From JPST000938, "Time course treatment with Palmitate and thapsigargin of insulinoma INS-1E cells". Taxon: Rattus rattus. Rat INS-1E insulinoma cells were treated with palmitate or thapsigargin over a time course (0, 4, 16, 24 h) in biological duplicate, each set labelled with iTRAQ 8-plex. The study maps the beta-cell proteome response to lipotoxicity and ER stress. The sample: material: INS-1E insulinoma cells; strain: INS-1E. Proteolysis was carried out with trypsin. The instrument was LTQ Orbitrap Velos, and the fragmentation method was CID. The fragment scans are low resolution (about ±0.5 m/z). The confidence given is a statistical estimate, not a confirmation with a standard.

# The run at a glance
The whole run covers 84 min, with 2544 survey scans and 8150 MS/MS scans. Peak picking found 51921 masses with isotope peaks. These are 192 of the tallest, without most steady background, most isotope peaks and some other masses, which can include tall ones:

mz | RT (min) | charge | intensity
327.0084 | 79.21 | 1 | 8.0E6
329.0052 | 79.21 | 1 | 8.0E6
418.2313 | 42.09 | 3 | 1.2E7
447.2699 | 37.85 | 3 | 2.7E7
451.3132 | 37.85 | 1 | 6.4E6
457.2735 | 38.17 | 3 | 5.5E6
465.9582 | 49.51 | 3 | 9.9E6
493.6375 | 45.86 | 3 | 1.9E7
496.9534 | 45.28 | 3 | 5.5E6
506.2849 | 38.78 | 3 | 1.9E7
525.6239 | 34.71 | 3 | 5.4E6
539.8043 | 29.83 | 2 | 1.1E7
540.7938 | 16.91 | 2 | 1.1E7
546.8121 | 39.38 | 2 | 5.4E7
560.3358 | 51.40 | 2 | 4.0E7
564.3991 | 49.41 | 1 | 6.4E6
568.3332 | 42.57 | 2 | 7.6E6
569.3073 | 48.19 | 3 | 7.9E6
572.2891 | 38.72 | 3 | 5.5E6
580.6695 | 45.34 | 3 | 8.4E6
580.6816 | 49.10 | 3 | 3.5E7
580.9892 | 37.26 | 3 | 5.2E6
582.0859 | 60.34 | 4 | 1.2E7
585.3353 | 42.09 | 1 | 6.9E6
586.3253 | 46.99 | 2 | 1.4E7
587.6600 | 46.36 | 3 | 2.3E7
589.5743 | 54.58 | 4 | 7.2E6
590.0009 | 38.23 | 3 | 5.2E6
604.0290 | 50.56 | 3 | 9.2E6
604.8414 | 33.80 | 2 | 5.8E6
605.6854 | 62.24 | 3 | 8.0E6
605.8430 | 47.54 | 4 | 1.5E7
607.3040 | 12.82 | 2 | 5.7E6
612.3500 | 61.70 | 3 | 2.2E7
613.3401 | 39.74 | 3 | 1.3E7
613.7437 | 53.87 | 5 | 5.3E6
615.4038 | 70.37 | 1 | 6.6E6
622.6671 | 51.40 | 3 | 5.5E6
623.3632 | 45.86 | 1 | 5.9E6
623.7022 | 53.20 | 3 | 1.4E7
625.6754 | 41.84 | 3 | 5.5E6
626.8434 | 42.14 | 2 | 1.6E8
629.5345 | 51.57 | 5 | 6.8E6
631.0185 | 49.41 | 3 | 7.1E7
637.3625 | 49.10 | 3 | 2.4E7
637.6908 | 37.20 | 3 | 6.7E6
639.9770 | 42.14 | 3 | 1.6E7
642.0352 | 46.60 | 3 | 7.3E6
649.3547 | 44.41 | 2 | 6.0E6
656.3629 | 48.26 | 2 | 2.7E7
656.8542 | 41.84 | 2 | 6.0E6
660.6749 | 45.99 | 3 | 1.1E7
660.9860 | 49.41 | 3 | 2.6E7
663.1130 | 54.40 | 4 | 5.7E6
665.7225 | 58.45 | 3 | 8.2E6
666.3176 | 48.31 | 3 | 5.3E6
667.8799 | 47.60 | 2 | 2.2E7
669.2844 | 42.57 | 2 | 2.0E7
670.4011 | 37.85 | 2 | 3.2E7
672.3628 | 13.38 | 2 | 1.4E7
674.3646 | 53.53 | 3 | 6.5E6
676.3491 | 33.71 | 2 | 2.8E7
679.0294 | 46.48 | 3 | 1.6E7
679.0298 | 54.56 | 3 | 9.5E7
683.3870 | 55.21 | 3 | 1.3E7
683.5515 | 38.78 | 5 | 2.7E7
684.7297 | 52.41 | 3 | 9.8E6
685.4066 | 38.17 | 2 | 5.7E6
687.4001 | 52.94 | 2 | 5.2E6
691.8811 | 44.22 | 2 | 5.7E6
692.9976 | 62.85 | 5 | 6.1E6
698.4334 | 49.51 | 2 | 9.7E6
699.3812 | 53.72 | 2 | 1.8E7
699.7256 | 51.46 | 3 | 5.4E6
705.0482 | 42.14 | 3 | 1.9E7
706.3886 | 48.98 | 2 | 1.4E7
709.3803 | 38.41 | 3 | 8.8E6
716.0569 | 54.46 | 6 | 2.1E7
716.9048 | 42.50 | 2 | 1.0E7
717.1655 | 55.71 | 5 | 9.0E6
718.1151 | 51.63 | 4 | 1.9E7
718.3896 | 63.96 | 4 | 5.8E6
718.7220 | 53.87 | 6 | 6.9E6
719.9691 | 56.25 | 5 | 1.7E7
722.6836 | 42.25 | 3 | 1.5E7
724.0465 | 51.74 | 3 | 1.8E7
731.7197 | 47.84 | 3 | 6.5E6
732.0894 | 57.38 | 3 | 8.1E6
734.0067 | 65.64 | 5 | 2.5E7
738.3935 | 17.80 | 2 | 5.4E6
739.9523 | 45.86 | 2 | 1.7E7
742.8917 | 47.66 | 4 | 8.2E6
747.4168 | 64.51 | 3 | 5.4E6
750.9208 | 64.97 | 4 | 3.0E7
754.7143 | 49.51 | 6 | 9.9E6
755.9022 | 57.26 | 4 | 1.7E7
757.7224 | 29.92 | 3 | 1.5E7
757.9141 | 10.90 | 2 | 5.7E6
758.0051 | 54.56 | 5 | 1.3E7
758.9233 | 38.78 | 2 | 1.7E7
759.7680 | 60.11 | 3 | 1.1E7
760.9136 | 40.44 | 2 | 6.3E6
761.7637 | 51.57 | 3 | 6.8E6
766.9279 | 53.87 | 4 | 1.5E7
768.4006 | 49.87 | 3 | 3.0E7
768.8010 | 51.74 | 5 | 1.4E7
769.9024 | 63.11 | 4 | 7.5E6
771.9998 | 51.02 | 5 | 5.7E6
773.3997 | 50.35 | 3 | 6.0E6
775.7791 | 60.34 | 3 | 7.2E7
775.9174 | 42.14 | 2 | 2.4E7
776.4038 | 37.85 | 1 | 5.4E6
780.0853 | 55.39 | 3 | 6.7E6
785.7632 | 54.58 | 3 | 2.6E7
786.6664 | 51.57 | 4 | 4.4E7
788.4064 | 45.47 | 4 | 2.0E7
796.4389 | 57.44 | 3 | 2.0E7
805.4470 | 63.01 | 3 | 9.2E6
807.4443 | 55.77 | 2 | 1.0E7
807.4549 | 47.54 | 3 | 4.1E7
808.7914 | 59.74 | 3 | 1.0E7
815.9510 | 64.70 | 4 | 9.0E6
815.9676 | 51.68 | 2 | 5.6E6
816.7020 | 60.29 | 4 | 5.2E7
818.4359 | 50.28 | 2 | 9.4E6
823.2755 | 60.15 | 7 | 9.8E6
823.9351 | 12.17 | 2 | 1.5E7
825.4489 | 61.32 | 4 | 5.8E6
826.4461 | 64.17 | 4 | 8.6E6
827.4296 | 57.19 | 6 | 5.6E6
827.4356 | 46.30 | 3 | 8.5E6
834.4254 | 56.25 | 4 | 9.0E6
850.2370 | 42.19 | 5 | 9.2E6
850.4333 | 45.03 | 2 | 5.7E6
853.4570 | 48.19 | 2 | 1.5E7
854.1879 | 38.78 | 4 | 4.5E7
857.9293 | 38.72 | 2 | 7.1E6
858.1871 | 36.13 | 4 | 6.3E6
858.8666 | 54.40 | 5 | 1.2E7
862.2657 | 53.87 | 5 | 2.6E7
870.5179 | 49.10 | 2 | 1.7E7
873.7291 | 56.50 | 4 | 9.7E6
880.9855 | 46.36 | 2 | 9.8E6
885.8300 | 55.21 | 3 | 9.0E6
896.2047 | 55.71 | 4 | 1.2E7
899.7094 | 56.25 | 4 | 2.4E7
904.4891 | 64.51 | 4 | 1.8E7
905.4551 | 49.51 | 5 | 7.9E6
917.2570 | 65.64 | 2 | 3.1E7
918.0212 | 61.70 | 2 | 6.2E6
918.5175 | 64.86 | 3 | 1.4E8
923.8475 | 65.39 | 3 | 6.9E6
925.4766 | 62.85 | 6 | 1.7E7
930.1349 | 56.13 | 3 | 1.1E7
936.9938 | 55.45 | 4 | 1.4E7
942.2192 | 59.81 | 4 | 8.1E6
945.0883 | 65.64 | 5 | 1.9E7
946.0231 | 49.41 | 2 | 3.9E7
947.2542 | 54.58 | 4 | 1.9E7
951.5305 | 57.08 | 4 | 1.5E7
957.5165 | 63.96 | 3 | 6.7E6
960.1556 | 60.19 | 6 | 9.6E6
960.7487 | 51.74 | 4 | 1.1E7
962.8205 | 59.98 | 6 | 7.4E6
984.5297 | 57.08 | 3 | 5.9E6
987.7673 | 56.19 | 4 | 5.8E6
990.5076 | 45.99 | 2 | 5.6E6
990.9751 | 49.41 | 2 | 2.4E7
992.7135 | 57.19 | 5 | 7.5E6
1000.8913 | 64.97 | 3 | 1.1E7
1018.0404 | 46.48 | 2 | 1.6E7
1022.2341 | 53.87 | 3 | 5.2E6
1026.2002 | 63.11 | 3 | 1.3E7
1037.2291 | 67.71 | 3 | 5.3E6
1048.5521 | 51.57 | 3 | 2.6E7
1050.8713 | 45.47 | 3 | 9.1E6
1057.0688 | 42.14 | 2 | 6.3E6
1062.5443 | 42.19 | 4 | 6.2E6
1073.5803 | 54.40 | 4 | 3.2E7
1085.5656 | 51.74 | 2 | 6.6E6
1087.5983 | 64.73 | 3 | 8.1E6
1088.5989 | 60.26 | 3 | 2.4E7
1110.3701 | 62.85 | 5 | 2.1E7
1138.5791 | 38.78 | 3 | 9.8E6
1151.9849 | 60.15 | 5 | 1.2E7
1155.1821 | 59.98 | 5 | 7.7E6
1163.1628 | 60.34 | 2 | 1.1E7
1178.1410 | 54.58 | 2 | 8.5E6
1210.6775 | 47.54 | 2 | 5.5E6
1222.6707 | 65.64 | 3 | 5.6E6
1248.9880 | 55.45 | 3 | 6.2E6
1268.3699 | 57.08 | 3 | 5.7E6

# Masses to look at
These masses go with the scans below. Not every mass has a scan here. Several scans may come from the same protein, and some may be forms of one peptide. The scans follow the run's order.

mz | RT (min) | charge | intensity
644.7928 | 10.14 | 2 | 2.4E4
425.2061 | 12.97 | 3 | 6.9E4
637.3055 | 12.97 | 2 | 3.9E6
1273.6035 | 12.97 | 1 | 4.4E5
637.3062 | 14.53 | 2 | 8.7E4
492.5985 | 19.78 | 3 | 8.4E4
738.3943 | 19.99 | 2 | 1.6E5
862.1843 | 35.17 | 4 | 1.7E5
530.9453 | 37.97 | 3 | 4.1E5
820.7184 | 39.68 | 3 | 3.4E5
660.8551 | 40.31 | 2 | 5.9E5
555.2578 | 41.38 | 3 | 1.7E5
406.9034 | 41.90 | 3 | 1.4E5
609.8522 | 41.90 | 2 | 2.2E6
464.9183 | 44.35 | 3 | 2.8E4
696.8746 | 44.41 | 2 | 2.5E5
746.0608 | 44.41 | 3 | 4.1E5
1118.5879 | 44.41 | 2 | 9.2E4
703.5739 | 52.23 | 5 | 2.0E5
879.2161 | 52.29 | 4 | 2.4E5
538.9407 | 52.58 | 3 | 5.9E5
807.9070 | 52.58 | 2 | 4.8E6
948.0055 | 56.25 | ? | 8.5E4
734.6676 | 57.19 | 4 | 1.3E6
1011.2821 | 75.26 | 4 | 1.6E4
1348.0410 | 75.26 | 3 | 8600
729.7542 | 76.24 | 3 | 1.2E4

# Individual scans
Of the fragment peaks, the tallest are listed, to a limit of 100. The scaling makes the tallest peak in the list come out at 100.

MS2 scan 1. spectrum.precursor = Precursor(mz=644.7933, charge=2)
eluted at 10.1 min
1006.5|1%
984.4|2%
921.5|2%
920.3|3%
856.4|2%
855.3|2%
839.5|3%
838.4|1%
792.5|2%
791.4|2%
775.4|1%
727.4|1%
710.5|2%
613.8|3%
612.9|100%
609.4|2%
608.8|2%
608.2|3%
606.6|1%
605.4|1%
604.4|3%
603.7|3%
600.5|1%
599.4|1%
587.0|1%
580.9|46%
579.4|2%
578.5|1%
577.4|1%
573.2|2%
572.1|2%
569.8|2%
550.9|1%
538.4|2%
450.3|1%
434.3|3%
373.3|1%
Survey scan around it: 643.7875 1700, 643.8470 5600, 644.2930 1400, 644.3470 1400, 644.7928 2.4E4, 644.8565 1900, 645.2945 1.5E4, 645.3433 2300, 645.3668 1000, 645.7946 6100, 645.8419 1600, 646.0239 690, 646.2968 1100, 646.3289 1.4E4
Shortlist:
* (itraq8)-EM(ox)EEQM(ox)R - 99%
From: Splicing factor proline and glutamine rich (Sfpq, A0ABZ3NND6, Rattus norvegicus)
Fragment matches:
mz,ion
434.3,b1
839.5,b4
579.4,y4

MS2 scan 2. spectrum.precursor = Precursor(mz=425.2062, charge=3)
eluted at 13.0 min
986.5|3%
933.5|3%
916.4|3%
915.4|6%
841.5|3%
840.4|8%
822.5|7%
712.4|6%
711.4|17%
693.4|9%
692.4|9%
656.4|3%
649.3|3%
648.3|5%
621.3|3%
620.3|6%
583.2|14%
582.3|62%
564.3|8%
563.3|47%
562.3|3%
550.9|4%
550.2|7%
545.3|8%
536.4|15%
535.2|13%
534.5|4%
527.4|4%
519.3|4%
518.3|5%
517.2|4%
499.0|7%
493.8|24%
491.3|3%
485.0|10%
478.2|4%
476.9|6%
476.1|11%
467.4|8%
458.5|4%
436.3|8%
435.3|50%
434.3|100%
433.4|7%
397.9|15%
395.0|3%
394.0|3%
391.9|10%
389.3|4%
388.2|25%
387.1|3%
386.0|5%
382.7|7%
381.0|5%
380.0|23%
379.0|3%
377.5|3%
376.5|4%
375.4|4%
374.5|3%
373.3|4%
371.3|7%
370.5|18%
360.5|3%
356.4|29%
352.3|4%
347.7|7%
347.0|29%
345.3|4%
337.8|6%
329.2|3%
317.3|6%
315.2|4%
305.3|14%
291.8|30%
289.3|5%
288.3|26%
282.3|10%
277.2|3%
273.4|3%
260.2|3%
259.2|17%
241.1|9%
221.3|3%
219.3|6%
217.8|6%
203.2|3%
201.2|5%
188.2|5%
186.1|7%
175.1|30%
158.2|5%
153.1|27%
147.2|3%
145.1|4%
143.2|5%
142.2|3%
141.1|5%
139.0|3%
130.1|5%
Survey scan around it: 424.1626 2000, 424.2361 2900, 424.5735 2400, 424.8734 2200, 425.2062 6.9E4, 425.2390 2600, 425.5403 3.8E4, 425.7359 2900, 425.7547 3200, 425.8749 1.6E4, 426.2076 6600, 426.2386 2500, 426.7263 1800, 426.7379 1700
Shortlist:
* (itraq8)-EEEM(ox)M(ox)IR - 99%
From: Splicing factor proline and glutamine rich (Sfpq, A0ABZ3NND6, Rattus norvegicus)
Fragment matches:
mz,ion
434.3,b1
582.3,y4
563.3,b2
175.1,y1
291.8,y4++
356.4,y5++
288.3,y2
493.8,b5++
711.4,y5
583.2,y4 iso1
485.0,b5-H2O++
282.3,b2++
692.4,b3
840.4,y6
545.3,b2-H2O
564.3,b2 iso1
712.4,y5 iso1
158.2,y1-NH3
986.5,b5
841.5,y6 iso1

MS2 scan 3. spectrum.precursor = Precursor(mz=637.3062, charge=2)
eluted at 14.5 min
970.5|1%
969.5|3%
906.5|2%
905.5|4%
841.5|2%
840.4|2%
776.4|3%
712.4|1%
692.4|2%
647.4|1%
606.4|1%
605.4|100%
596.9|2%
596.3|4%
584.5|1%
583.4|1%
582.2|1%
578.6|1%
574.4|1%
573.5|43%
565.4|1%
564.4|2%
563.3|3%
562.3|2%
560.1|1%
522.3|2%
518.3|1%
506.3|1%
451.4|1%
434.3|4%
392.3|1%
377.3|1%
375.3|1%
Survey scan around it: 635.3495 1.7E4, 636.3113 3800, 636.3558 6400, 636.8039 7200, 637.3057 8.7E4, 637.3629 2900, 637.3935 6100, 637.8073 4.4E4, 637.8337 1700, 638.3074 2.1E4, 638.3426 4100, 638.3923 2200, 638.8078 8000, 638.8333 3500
Same neutral mass as scan 2, in a different charge state, but 2 min later. Recurring here: that scan's b1, b2, b3 and y6.
Shortlist:
* (itraq8)-EEEM(ox)M(ox)IR - 90%
From: Splicing factor proline and glutamine rich (Sfpq, A0ABZ3NND6, Rattus norvegicus)
Fragment matches:
mz,ion
434.3,b1
969.5,b5-NH3
563.3,b2
692.4,b3
840.4,y6
970.5,b5-NH3 iso1

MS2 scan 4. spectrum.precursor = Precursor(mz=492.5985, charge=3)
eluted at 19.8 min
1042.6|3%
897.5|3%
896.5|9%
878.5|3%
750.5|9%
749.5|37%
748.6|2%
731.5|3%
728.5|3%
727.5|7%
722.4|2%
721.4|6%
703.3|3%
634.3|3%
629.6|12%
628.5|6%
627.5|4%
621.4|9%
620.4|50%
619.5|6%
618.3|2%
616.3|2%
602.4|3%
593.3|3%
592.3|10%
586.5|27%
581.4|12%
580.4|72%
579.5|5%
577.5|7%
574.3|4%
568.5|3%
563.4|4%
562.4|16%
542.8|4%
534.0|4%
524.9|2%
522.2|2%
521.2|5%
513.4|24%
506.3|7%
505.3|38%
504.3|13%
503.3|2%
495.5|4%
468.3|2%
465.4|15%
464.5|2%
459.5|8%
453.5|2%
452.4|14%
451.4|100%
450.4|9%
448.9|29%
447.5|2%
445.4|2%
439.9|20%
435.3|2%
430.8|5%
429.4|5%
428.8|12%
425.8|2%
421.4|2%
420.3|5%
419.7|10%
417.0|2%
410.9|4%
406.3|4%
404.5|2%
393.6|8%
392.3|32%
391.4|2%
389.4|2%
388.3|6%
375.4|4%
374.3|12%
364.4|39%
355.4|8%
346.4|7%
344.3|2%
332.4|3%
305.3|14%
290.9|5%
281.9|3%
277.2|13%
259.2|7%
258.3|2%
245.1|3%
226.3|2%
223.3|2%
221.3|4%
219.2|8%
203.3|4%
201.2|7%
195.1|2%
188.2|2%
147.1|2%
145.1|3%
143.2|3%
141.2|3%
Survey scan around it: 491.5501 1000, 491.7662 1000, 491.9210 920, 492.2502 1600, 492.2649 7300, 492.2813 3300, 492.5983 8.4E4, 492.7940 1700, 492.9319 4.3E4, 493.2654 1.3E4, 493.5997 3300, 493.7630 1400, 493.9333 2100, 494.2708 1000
Shortlist:
* (itraq8)-SLDEM(ox)EK(itraq8) - 99%
From: Splicing factor proline and glutamine rich (Sfpq, A0ABZ3NND6, Rattus norvegicus)
Fragment matches:
mz,ion
451.4,y1
580.4,y2
620.4,b3
364.4,y3++ or a1
505.3,b2
749.5,b4
392.3,b1
448.9,b5++
513.4,b6++
439.9,b5-H2O++
562.4,y2-H2O
452.4,y1 iso1
504.3,b6-H2O++
581.4,y2 iso1
428.8,y4++
896.5,b5
750.5,b4 iso1
621.4,b3 iso1
727.5,y3
506.3,b2 iso1
542.8,y6++
897.5,b5 iso1
602.4,b3-H2O
728.5,y3 iso1

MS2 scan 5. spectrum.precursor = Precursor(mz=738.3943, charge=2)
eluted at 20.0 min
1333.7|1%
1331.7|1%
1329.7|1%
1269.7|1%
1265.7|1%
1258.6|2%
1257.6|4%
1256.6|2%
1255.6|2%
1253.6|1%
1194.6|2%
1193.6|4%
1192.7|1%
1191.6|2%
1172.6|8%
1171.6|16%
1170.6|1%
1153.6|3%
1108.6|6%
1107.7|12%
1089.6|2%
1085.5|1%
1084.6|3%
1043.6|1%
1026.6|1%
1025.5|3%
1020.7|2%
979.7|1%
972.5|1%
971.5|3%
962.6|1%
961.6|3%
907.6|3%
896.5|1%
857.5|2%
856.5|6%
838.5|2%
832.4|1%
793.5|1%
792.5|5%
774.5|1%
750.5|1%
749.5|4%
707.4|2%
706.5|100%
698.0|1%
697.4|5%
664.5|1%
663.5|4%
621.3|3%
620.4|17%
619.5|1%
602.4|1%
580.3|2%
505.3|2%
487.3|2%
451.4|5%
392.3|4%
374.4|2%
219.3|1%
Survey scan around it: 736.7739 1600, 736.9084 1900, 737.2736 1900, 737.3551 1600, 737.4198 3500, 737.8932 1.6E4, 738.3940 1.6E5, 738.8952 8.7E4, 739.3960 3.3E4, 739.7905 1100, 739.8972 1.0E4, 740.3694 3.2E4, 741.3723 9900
Same neutral mass as scan 4, in a different charge state and at about the same time. The peaks in common include scan 4's b1, b2, b3, b4, b5 and y1.
Shortlist:
* (itraq8)-SLDEM(ox)EK(itraq8) - 90%
From: Splicing factor proline and glutamine rich (Sfpq, A0ABZ3NND6, Rattus norvegicus)
Fragment matches:
mz,ion
620.4,b3
856.5,y4
451.4,y1
749.5,b4
392.3,b1
1084.6,y6
621.3,b3 iso1
1025.5,b6
971.5,y5
505.3,b2
857.5,y4 iso1
896.5,b5
1085.5,y6 iso1
1026.6,b6 iso1
750.5,b4 iso1
972.5,y5 iso1

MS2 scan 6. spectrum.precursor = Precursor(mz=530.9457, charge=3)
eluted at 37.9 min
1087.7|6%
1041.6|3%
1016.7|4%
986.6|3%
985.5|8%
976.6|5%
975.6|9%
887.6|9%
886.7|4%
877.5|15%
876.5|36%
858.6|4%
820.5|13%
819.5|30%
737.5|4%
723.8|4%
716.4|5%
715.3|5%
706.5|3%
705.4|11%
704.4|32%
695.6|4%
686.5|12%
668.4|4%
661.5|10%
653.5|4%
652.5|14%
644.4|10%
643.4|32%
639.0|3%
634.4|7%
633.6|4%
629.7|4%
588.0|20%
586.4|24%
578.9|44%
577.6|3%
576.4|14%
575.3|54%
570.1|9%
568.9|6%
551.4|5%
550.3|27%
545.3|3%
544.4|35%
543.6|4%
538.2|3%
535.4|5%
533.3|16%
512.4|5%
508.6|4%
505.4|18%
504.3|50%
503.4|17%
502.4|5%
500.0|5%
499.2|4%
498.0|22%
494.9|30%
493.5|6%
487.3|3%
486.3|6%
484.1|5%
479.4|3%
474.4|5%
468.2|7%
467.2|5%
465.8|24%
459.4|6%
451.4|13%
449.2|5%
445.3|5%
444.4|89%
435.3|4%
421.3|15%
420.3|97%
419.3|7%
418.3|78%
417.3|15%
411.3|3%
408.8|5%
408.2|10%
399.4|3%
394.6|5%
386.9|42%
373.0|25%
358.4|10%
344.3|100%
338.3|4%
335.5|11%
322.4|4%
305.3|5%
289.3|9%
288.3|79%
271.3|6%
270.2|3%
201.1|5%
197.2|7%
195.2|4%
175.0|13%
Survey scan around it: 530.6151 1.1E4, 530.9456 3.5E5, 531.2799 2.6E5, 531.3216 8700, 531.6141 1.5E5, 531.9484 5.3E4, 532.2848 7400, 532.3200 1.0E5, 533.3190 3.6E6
Shortlist:
* (itraq8)-EAAAGDGAGAGRQR - 99%
From: Rho-associated protein kinase 2 (Rock2, Q62868, Rattus norvegicus)
Fragment matches:
mz,ion
444.4,y9++
386.9,y8++ or y13+++
876.5,b7
704.4,b5
819.5,b6
877.5,b7 iso1
820.5,b6 iso1
175.0,y1
686.5,b5-H2O
705.4,b5 iso1
358.4,y7++
887.6,y9
459.4,y3

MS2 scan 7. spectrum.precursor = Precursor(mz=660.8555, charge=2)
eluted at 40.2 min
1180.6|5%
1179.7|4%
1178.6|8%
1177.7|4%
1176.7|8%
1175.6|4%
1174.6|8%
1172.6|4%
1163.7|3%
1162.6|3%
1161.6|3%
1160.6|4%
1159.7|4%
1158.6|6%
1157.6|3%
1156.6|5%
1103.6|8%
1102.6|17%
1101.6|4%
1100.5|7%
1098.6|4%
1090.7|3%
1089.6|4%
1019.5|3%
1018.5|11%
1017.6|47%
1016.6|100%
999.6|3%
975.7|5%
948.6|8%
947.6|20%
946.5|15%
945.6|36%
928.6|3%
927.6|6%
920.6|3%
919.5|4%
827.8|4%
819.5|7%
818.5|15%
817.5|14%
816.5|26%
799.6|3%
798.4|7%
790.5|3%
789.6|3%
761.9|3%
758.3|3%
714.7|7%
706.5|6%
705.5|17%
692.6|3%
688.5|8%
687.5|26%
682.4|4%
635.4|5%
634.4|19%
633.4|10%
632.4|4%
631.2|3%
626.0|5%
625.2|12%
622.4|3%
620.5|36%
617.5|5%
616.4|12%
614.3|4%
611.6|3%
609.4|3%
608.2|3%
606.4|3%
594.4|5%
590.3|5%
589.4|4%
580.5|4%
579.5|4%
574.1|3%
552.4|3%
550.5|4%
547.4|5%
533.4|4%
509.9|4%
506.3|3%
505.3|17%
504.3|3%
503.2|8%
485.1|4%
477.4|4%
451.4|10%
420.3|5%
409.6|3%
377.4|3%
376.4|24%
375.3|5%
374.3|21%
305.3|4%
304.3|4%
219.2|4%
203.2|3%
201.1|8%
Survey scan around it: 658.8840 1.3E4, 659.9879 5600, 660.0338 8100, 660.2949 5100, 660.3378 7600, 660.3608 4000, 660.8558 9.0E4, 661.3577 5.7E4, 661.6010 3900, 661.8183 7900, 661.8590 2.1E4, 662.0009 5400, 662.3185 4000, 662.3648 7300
Shortlist:
* (itraq8)-AEEALEAAGR - 99%
From: Armadillo repeat-containing protein 5 (Armc5, Q5PQP9, Rattus norvegicus)
Fragment matches:
mz,ion
945.6,y9
687.5,y7 or b4-H2O
816.5,y8
376.4,b1
374.3,y4
947.6,b6
634.4,b3
705.5,b4
505.3,b2
818.5,b5
946.5,y9 iso1
817.5,y8 iso1
616.4,y6 or b3-H2O
503.2,y5
948.6,b6 iso1
819.5,b5 iso1
706.5,b4 iso1
927.6,y9-H2O
375.3,y4 iso1
635.4,b3 iso1
1089.6,b8
477.4,a2
504.3,y5 iso1
506.3,b2 iso1
606.4,a3
790.5,a5
1090.7,b8 iso1
377.4,b1 iso1

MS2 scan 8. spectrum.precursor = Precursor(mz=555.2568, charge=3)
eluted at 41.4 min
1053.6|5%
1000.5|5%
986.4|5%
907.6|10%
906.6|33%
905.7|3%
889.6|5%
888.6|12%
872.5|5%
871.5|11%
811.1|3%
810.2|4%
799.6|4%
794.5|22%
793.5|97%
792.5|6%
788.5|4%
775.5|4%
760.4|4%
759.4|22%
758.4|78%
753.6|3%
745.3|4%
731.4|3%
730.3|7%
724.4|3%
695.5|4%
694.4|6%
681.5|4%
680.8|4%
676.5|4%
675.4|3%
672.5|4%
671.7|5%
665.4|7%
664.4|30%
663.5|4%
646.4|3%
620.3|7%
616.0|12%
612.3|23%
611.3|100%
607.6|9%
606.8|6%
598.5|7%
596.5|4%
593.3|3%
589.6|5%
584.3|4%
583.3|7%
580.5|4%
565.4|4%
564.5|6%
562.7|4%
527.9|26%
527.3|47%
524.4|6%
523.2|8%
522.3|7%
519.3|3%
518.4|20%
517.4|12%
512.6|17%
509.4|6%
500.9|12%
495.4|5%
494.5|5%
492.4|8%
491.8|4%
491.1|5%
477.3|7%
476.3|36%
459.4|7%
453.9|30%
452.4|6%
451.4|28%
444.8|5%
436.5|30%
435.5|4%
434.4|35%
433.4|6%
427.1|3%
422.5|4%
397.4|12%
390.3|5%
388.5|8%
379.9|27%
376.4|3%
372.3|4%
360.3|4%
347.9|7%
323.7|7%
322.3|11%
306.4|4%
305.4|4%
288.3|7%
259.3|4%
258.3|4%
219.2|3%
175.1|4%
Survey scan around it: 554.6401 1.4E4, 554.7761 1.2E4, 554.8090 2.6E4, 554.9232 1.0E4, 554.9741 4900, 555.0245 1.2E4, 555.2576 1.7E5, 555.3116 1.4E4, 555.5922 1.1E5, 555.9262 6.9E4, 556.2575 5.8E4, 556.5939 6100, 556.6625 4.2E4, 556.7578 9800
Shortlist: none found

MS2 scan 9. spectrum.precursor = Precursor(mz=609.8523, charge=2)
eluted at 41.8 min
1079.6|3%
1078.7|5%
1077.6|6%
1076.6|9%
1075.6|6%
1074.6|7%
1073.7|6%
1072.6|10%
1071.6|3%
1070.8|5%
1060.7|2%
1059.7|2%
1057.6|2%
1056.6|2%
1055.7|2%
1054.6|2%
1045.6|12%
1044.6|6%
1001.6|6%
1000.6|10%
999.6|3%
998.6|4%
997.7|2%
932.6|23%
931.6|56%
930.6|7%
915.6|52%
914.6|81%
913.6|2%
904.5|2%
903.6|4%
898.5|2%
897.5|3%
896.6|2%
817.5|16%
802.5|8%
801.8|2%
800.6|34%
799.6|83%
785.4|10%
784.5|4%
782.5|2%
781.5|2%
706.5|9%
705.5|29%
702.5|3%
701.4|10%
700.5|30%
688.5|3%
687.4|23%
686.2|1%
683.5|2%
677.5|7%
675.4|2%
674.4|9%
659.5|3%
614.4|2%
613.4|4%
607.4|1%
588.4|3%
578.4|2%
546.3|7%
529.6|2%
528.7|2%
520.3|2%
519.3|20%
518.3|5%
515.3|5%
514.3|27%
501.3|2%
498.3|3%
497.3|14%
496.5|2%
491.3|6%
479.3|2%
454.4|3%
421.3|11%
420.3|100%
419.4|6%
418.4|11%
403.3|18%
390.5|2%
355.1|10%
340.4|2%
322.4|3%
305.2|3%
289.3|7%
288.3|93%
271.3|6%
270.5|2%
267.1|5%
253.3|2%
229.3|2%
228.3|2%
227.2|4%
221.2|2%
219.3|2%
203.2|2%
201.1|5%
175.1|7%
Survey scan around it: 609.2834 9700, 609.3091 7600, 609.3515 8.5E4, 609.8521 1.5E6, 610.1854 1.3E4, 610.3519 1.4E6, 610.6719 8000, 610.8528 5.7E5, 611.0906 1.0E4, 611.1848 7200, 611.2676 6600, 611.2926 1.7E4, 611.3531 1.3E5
Shortlist:
* (itraq8)-DVSVPELR - 99%
From: NADPH:adrenodoxin oxidoreductase, mitochondrial (Fdxr, P56522, Rattus norvegicus)
Fragment matches:
mz,ion
420.3,b1
288.3,y2
799.6,y7
931.6,b6
800.6,y7 iso1
700.5,y6
705.5,b4
514.3,y4
932.6,b6 iso1
687.4,b4-H2O
519.3,b2
497.3,y4-NH3
421.3,b1 iso1
701.4,y6 iso1
706.5,b4 iso1
802.5,b5
175.1,y1
677.5,a4
271.3,y2-NH3
491.3,a2
1044.6,b7
515.3,y4 iso1
903.6,a6
613.4,y5
784.5,b5-H2O
688.5,b4-H2O iso1
588.4,b3-H2O
498.3,y4-NH3 iso1
520.3,b2 iso1
781.5,y7-H2O
501.3,b2-H2O
614.4,y5 iso1

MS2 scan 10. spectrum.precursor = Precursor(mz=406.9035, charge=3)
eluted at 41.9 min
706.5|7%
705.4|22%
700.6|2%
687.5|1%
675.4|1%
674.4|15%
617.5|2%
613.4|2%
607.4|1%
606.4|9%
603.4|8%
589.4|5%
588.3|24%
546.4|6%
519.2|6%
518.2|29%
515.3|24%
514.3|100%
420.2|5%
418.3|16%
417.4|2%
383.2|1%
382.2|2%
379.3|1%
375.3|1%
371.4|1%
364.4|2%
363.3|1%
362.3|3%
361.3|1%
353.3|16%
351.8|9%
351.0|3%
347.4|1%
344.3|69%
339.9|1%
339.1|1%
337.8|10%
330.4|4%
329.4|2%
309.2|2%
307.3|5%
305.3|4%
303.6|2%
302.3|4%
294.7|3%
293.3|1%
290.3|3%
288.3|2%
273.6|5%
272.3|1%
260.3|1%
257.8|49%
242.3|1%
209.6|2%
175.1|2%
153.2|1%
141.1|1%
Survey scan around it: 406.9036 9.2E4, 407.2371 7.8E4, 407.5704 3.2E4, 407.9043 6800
The same neutral mass as scan 9, at another charge and at about the same time. Shared peaks include scan 9's b1, b4, y1, y4 and y5.
Shortlist:
* (itraq8)-DVSVPELR - 99%
From: NADPH:adrenodoxin oxidoreductase, mitochondrial (Fdxr, P56522, Rattus norvegicus)
Fragment matches:
mz,ion
514.3,y4
344.3,b4-H2O++
257.8,y4++
515.3,y4 iso1
588.3,b3-H2O
705.4,b4
353.3,b4++
606.4,b3
706.5,b4 iso1
307.3,y5++
420.2,b1
589.4,b3-H2O iso1
175.1,y1
613.4,y5
607.4,b3 iso1

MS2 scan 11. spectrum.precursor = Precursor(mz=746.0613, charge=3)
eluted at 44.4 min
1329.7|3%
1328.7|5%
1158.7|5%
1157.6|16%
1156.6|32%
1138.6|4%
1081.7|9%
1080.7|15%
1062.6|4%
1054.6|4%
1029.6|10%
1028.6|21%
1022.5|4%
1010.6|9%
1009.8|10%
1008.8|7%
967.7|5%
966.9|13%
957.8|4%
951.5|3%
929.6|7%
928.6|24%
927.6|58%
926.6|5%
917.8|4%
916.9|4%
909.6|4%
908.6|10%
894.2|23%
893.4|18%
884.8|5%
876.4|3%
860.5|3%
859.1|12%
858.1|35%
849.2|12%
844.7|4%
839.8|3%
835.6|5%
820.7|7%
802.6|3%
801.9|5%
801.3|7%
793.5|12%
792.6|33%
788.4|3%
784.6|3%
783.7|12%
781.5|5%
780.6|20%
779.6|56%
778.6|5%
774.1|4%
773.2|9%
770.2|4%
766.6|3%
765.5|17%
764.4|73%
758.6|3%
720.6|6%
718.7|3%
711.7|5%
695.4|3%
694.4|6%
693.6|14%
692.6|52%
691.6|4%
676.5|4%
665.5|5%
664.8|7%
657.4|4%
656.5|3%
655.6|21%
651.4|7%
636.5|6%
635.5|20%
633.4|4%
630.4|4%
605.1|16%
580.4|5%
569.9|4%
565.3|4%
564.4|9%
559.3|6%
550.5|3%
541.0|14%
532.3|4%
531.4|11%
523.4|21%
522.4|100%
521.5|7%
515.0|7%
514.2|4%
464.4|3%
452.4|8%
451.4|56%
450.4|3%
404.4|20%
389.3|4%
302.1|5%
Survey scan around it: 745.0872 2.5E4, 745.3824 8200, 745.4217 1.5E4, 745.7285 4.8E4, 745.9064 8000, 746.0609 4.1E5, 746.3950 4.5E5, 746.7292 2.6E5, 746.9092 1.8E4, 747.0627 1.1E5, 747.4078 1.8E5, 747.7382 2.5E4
Shortlist:
* (itraq8)-VC(cam)SIYTQN(deam)GESGLAK(itraq8) - 95%
From: LAS1-like, ribosome biogenesis factor (Las1l, A0A096MJM8, Rattus norvegicus)
Fragment matches:
mz,ion
522.4,y2
764.4,b4
927.6,b5
779.6,y5
451.4,y1
692.6,y4
858.1,b13++
792.6,b12-H2O++
1156.6,b7
928.6,b5 iso1
655.6,y10++
1028.6,b6
523.4,y2 iso1
404.4,b1
635.5,y3
780.6,y5 iso1
893.4,b14++
765.5,b4 iso1
1157.6,b7 iso1
605.1,y9++
1080.7,y8
541.0,y8++
693.6,y4 iso1
849.2,b13-H2O++
908.6,y6
1029.6,b6 iso1
773.2,b11++
564.4,b2
1081.7,y8 iso1
452.4,y1 iso1
651.4,b3
1328.7,b9
1138.6,b7-H2O
633.4,b3-H2O
565.3,b2 iso1
1329.7,b9 iso1

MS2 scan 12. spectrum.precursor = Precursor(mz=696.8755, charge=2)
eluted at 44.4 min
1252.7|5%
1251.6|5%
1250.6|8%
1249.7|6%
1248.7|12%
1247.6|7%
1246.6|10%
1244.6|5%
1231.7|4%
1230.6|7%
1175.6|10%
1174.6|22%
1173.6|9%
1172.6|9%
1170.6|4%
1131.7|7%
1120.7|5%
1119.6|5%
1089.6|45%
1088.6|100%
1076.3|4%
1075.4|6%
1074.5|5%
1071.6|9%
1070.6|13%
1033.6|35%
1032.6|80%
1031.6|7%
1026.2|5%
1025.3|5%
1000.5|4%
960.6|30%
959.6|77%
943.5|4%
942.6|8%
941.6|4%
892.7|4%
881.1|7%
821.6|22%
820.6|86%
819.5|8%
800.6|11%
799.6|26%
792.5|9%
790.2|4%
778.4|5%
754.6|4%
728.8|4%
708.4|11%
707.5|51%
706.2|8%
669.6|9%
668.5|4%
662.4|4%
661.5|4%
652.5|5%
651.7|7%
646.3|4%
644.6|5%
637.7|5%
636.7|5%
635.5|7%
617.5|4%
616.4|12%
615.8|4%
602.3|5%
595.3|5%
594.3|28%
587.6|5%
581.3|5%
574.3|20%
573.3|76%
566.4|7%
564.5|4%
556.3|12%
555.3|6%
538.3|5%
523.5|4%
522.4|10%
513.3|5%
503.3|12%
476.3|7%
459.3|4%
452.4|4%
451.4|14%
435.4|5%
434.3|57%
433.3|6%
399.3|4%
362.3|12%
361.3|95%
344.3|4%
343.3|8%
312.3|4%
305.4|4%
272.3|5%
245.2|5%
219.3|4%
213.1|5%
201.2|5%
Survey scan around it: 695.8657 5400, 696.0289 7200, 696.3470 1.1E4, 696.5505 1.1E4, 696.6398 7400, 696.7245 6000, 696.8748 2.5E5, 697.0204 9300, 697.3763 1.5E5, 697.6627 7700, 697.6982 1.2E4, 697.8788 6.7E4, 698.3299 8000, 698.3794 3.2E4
Shortlist:
* (itraq8)-EC(cam)IIPDVSR - 99%
From: Protein O-linked-mannose beta-1,2-N-acetylglucosaminyltransferase 1 (Pomgnt1, Q5XIN7, Rattus norvegicus)
Fragment matches:
mz,ion
361.3,y3
820.6,b4
1032.6,b6
959.6,y8
573.3,y5
434.3,b1
707.5,b3
1033.6,b6 iso1
960.6,y8 iso1
594.3,b2
799.6,y7
821.6,b4 iso1
574.3,y5 iso1
362.3,y3 iso1
556.3,y5-NH3
708.4,b3 iso1
800.6,y7 iso1
792.5,a4
343.3,y3-H2O
942.6,y8-NH3
566.4,a2
1131.7,b7
476.3,y4
555.3,y5-H2O
595.3,b2 iso1
245.2,y2-NH3
435.4,b1 iso1
668.5,y6-H2O
459.3,y4-NH3
941.6,y8-H2O
943.5,y8-NH3 iso1

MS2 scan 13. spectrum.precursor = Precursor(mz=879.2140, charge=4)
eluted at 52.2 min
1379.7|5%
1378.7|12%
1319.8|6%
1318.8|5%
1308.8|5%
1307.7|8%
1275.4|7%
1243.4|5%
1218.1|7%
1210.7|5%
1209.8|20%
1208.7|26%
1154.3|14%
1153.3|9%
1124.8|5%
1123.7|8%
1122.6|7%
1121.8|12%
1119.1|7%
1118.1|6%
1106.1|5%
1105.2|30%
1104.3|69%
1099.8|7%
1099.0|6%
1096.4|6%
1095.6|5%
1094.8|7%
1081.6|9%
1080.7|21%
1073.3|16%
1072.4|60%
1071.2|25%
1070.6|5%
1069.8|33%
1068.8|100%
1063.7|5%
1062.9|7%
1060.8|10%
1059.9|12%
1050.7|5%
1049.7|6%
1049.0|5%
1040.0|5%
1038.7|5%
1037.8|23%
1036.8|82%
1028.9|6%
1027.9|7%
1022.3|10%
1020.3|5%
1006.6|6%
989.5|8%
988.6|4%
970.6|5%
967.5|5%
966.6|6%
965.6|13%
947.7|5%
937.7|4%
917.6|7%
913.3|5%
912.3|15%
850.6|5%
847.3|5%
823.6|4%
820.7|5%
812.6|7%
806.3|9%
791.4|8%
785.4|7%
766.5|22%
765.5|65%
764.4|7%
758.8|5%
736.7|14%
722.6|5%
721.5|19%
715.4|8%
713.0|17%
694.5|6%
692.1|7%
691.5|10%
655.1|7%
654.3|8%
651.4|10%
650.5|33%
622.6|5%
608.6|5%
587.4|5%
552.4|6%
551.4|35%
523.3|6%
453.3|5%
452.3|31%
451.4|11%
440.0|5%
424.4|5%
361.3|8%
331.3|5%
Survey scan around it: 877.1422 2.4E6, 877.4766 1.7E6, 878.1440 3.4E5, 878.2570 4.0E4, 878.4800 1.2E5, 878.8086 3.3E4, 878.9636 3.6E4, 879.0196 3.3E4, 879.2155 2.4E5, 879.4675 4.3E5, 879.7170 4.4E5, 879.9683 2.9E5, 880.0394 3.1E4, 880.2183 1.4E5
Shortlist:
* (itraq8)-FVVDLSDQVAPTDIEEGM(ox)RVGVDRNK(itraq8) - 99%
From: 26S proteasome regulatory subunit 7 (Psmc2, Q63347, Rattus norvegicus)
Fragment matches:
mz,ion
1068.8,y16++
1104.3,y17++
765.5,b4
551.4,b2
650.5,b3
452.3,b1
1208.7,b8
766.5,b4 iso1
1080.7,b7
1209.8,b8 iso1
721.5,y3
713.0,y16+++
912.3,y13++
736.7,y17+++
965.6,b6
1378.7,b10
451.4,y1
651.4,b3 iso1
1081.6,b7 iso1
1307.7,b9
917.6,y5-H2O
552.4,b2 iso1
966.6,b6 iso1
424.4,a1
722.6,y3 iso1
453.3,b1 iso1
1308.8,b9 iso1
1379.7,b10 iso1
1318.8,y21++
1020.3,y15++

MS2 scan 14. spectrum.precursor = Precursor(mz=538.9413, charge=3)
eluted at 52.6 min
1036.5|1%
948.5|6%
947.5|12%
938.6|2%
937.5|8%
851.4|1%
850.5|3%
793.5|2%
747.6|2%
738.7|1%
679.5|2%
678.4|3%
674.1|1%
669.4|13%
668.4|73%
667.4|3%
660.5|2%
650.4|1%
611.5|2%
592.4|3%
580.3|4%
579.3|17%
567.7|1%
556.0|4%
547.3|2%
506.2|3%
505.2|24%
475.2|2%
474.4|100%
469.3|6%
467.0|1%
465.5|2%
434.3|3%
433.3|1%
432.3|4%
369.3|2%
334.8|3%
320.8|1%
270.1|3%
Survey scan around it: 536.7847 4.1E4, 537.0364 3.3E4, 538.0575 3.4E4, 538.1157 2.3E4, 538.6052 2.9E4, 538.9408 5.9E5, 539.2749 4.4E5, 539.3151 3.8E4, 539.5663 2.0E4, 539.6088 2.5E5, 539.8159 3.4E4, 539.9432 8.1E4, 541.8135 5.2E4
Shortlist:
* (itraq8)-EAYPGDVFYLH - 99%
From: ATP synthase F(1) complex subunit alpha, mitochondrial (Atp5f1a, P15999, Rattus norvegicus)
Fragment matches:
mz,ion
474.4,y8++
668.4,b3
505.2,b2
579.3,y4
669.4,b3 iso1
947.5,y8
937.5,b6
469.3,b6++
948.5,y8 iso1
580.3,y4 iso1
432.3,y3
556.0,y9++
850.5,y7
678.4,y5
592.4,b8++
506.2,b2 iso1
434.3,b1
334.8,b3++
938.6,b6 iso1
679.5,y5 iso1
1036.5,b7
433.3,y3 iso1
851.4,y7 iso1

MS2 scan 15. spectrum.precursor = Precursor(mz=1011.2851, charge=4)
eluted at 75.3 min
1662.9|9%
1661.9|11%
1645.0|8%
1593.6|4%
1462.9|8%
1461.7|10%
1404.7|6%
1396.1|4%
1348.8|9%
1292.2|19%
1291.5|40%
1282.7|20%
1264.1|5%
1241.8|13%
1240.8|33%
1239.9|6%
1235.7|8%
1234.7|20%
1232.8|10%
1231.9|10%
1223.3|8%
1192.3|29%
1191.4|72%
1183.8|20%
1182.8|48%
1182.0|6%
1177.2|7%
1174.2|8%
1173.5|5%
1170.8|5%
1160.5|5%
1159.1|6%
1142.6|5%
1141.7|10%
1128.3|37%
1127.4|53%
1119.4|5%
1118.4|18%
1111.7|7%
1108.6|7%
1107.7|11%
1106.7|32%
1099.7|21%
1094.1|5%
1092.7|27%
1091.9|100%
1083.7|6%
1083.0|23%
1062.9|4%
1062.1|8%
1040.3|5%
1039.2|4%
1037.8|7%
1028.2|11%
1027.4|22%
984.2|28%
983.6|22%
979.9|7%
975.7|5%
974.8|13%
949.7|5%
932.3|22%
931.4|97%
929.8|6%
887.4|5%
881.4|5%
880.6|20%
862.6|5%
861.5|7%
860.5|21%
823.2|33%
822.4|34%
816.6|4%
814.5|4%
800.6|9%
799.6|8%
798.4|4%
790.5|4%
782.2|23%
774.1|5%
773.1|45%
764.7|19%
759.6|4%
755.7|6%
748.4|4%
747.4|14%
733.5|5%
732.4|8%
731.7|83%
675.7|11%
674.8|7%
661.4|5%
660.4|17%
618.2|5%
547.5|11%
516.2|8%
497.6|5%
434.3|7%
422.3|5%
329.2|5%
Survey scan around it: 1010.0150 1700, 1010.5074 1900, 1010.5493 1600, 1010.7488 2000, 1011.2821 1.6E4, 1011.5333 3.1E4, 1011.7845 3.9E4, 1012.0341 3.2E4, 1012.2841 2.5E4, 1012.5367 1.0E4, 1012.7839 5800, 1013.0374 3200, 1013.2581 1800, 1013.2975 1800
Shortlist:
* (itraq8)-ELGEM(ox)LLQNLTVQAESPFGVGALTHLLLSGSPEDR - 99%
From: Armadillo repeat-containing protein 5 (Armc5, Q5PQP9, Rattus norvegicus)
Fragment matches:
mz,ion
1091.9,y21++
731.7,b10++
1191.4,y23++
1127.4,y22++
1291.5,y25++
1240.8,y24++
1106.7,b7
782.2,b11++
983.6,y19++
1027.4,y20++
860.5,y8
1234.7,b8
880.6,b5
1118.4,y22-H2O++
660.4,y6
747.4,y7
974.8,y19-H2O++
1107.7,b7 iso1
547.5,b2
1661.9,b12
1461.7,b10
1231.9,y24-H2O++
1662.9,b12 iso1
1348.8,b9
516.2,y4
1462.9,b10 iso1
1235.7,b8 iso1
434.3,b1
881.4,b5 iso1
661.4,y6 iso1
748.4,y7 iso1

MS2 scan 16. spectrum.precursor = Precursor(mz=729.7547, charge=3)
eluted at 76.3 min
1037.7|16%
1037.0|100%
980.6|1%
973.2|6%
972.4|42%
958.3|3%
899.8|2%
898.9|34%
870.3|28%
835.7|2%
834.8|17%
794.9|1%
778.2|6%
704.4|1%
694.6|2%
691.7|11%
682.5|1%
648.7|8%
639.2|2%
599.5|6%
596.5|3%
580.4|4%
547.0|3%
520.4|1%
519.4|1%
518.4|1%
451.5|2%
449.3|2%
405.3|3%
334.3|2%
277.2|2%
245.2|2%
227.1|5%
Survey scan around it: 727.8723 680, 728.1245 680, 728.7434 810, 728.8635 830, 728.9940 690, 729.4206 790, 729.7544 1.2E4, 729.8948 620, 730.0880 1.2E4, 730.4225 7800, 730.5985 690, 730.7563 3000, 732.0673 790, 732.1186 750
Shortlist:
* (itraq8)-LK(itraq8)EIVTN(deam)FLAGFEP - 90%
From: ATP synthase F(1) complex subunit alpha, mitochondrial (Atp5f1a, P15999, Rattus norvegicus)
Fragment matches:
mz,ion
1037.0,b13++
972.4,b12++
898.9,b11++
870.3,b10++
834.8,b9++
778.2,b8++
227.1,y2-H2O
547.0,b4++
596.5,b5++

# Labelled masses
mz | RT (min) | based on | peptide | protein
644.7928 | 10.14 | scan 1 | (itraq8)-EM(ox)EEQM(ox)R | Sfpq
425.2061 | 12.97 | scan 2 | (itraq8)-EEEM(ox)M(ox)IR | Sfpq
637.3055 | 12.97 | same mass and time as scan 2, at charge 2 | (itraq8)-EEEM(ox)M(ox)IR | Sfpq
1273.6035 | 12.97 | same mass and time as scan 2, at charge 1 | (itraq8)-EEEM(ox)M(ox)IR | Sfpq
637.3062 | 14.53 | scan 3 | (itraq8)-EEEM(ox)M(ox)IR | Sfpq
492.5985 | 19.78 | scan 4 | (itraq8)-SLDEM(ox)EK(itraq8) | Sfpq
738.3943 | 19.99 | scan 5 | (itraq8)-SLDEM(ox)EK(itraq8) | Sfpq
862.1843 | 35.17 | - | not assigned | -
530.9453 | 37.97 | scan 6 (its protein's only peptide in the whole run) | (itraq8)-EAAAGDGAGAGRQR | Rock2 (rests on one peptide)
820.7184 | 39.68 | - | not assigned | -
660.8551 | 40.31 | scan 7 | (itraq8)-AEEALEAAGR | Armc5
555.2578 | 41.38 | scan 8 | not assigned | -
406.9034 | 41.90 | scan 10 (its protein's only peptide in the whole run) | (itraq8)-DVSVPELR | Fdxr (rests on one peptide)
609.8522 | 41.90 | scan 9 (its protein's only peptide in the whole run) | (itraq8)-DVSVPELR | Fdxr (rests on one peptide)
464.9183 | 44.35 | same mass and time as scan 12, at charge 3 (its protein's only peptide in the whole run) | (itraq8)-EC(cam)IIPDVSR | Pomgnt1 (rests on one peptide)
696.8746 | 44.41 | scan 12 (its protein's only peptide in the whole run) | (itraq8)-EC(cam)IIPDVSR | Pomgnt1 (rests on one peptide)
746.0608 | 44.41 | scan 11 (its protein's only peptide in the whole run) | (itraq8)-VC(cam)SIYTQN(deam)GESGLAK(itraq8) | Las1l (rests on one peptide)
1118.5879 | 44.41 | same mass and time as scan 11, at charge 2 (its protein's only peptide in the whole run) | (itraq8)-VC(cam)SIYTQN(deam)GESGLAK(itraq8) | Las1l (rests on one peptide)
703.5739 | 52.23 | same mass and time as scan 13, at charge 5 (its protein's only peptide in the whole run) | (itraq8)-FVVDLSDQVAPTDIEEGM(ox)RVGVDRNK(itraq8) | Psmc2 (rests on one peptide)
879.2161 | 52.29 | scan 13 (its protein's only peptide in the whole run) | (itraq8)-FVVDLSDQVAPTDIEEGM(ox)RVGVDRNK(itraq8) | Psmc2 (rests on one peptide)
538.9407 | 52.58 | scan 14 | (itraq8)-EAYPGDVFYLH | Atp5f1a
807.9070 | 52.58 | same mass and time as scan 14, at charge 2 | (itraq8)-EAYPGDVFYLH | Atp5f1a
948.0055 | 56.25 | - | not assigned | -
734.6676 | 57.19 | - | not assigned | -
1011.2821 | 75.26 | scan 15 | (itraq8)-ELGEM(ox)LLQNLTVQAESPFGVGALTHLLLSGSPEDR | Armc5
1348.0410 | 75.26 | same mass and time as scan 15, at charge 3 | (itraq8)-ELGEM(ox)LLQNLTVQAESPFGVGALTHLLLSGSPEDR | Armc5
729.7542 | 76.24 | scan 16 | (itraq8)-LK(itraq8)EIVTN(deam)FLAGFEP | Atp5f1a

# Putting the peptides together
- Scans 1, 2, 3, 4 and 5: 3 peptides of Splicing factor proline and glutamine rich (Sfpq, A0ABZ3NND6, Rattus norvegicus). These scans cover residues 509-515, 588-594 and 597-603 of its 720 residues.
- Scans 7 and 15: 2 peptides of Armadillo repeat-containing protein 5 (Armc5, Q5PQP9, Rattus norvegicus). These scans cover residues 617-651 and 829-838 of its 926 residues.
- Scans 14 and 16: 2 peptides of ATP synthase F(1) complex subunit alpha, mitochondrial (Atp5f1a, P15999, Rattus norvegicus). These scans cover residues 335-345 and 540-553 of its 553 residues.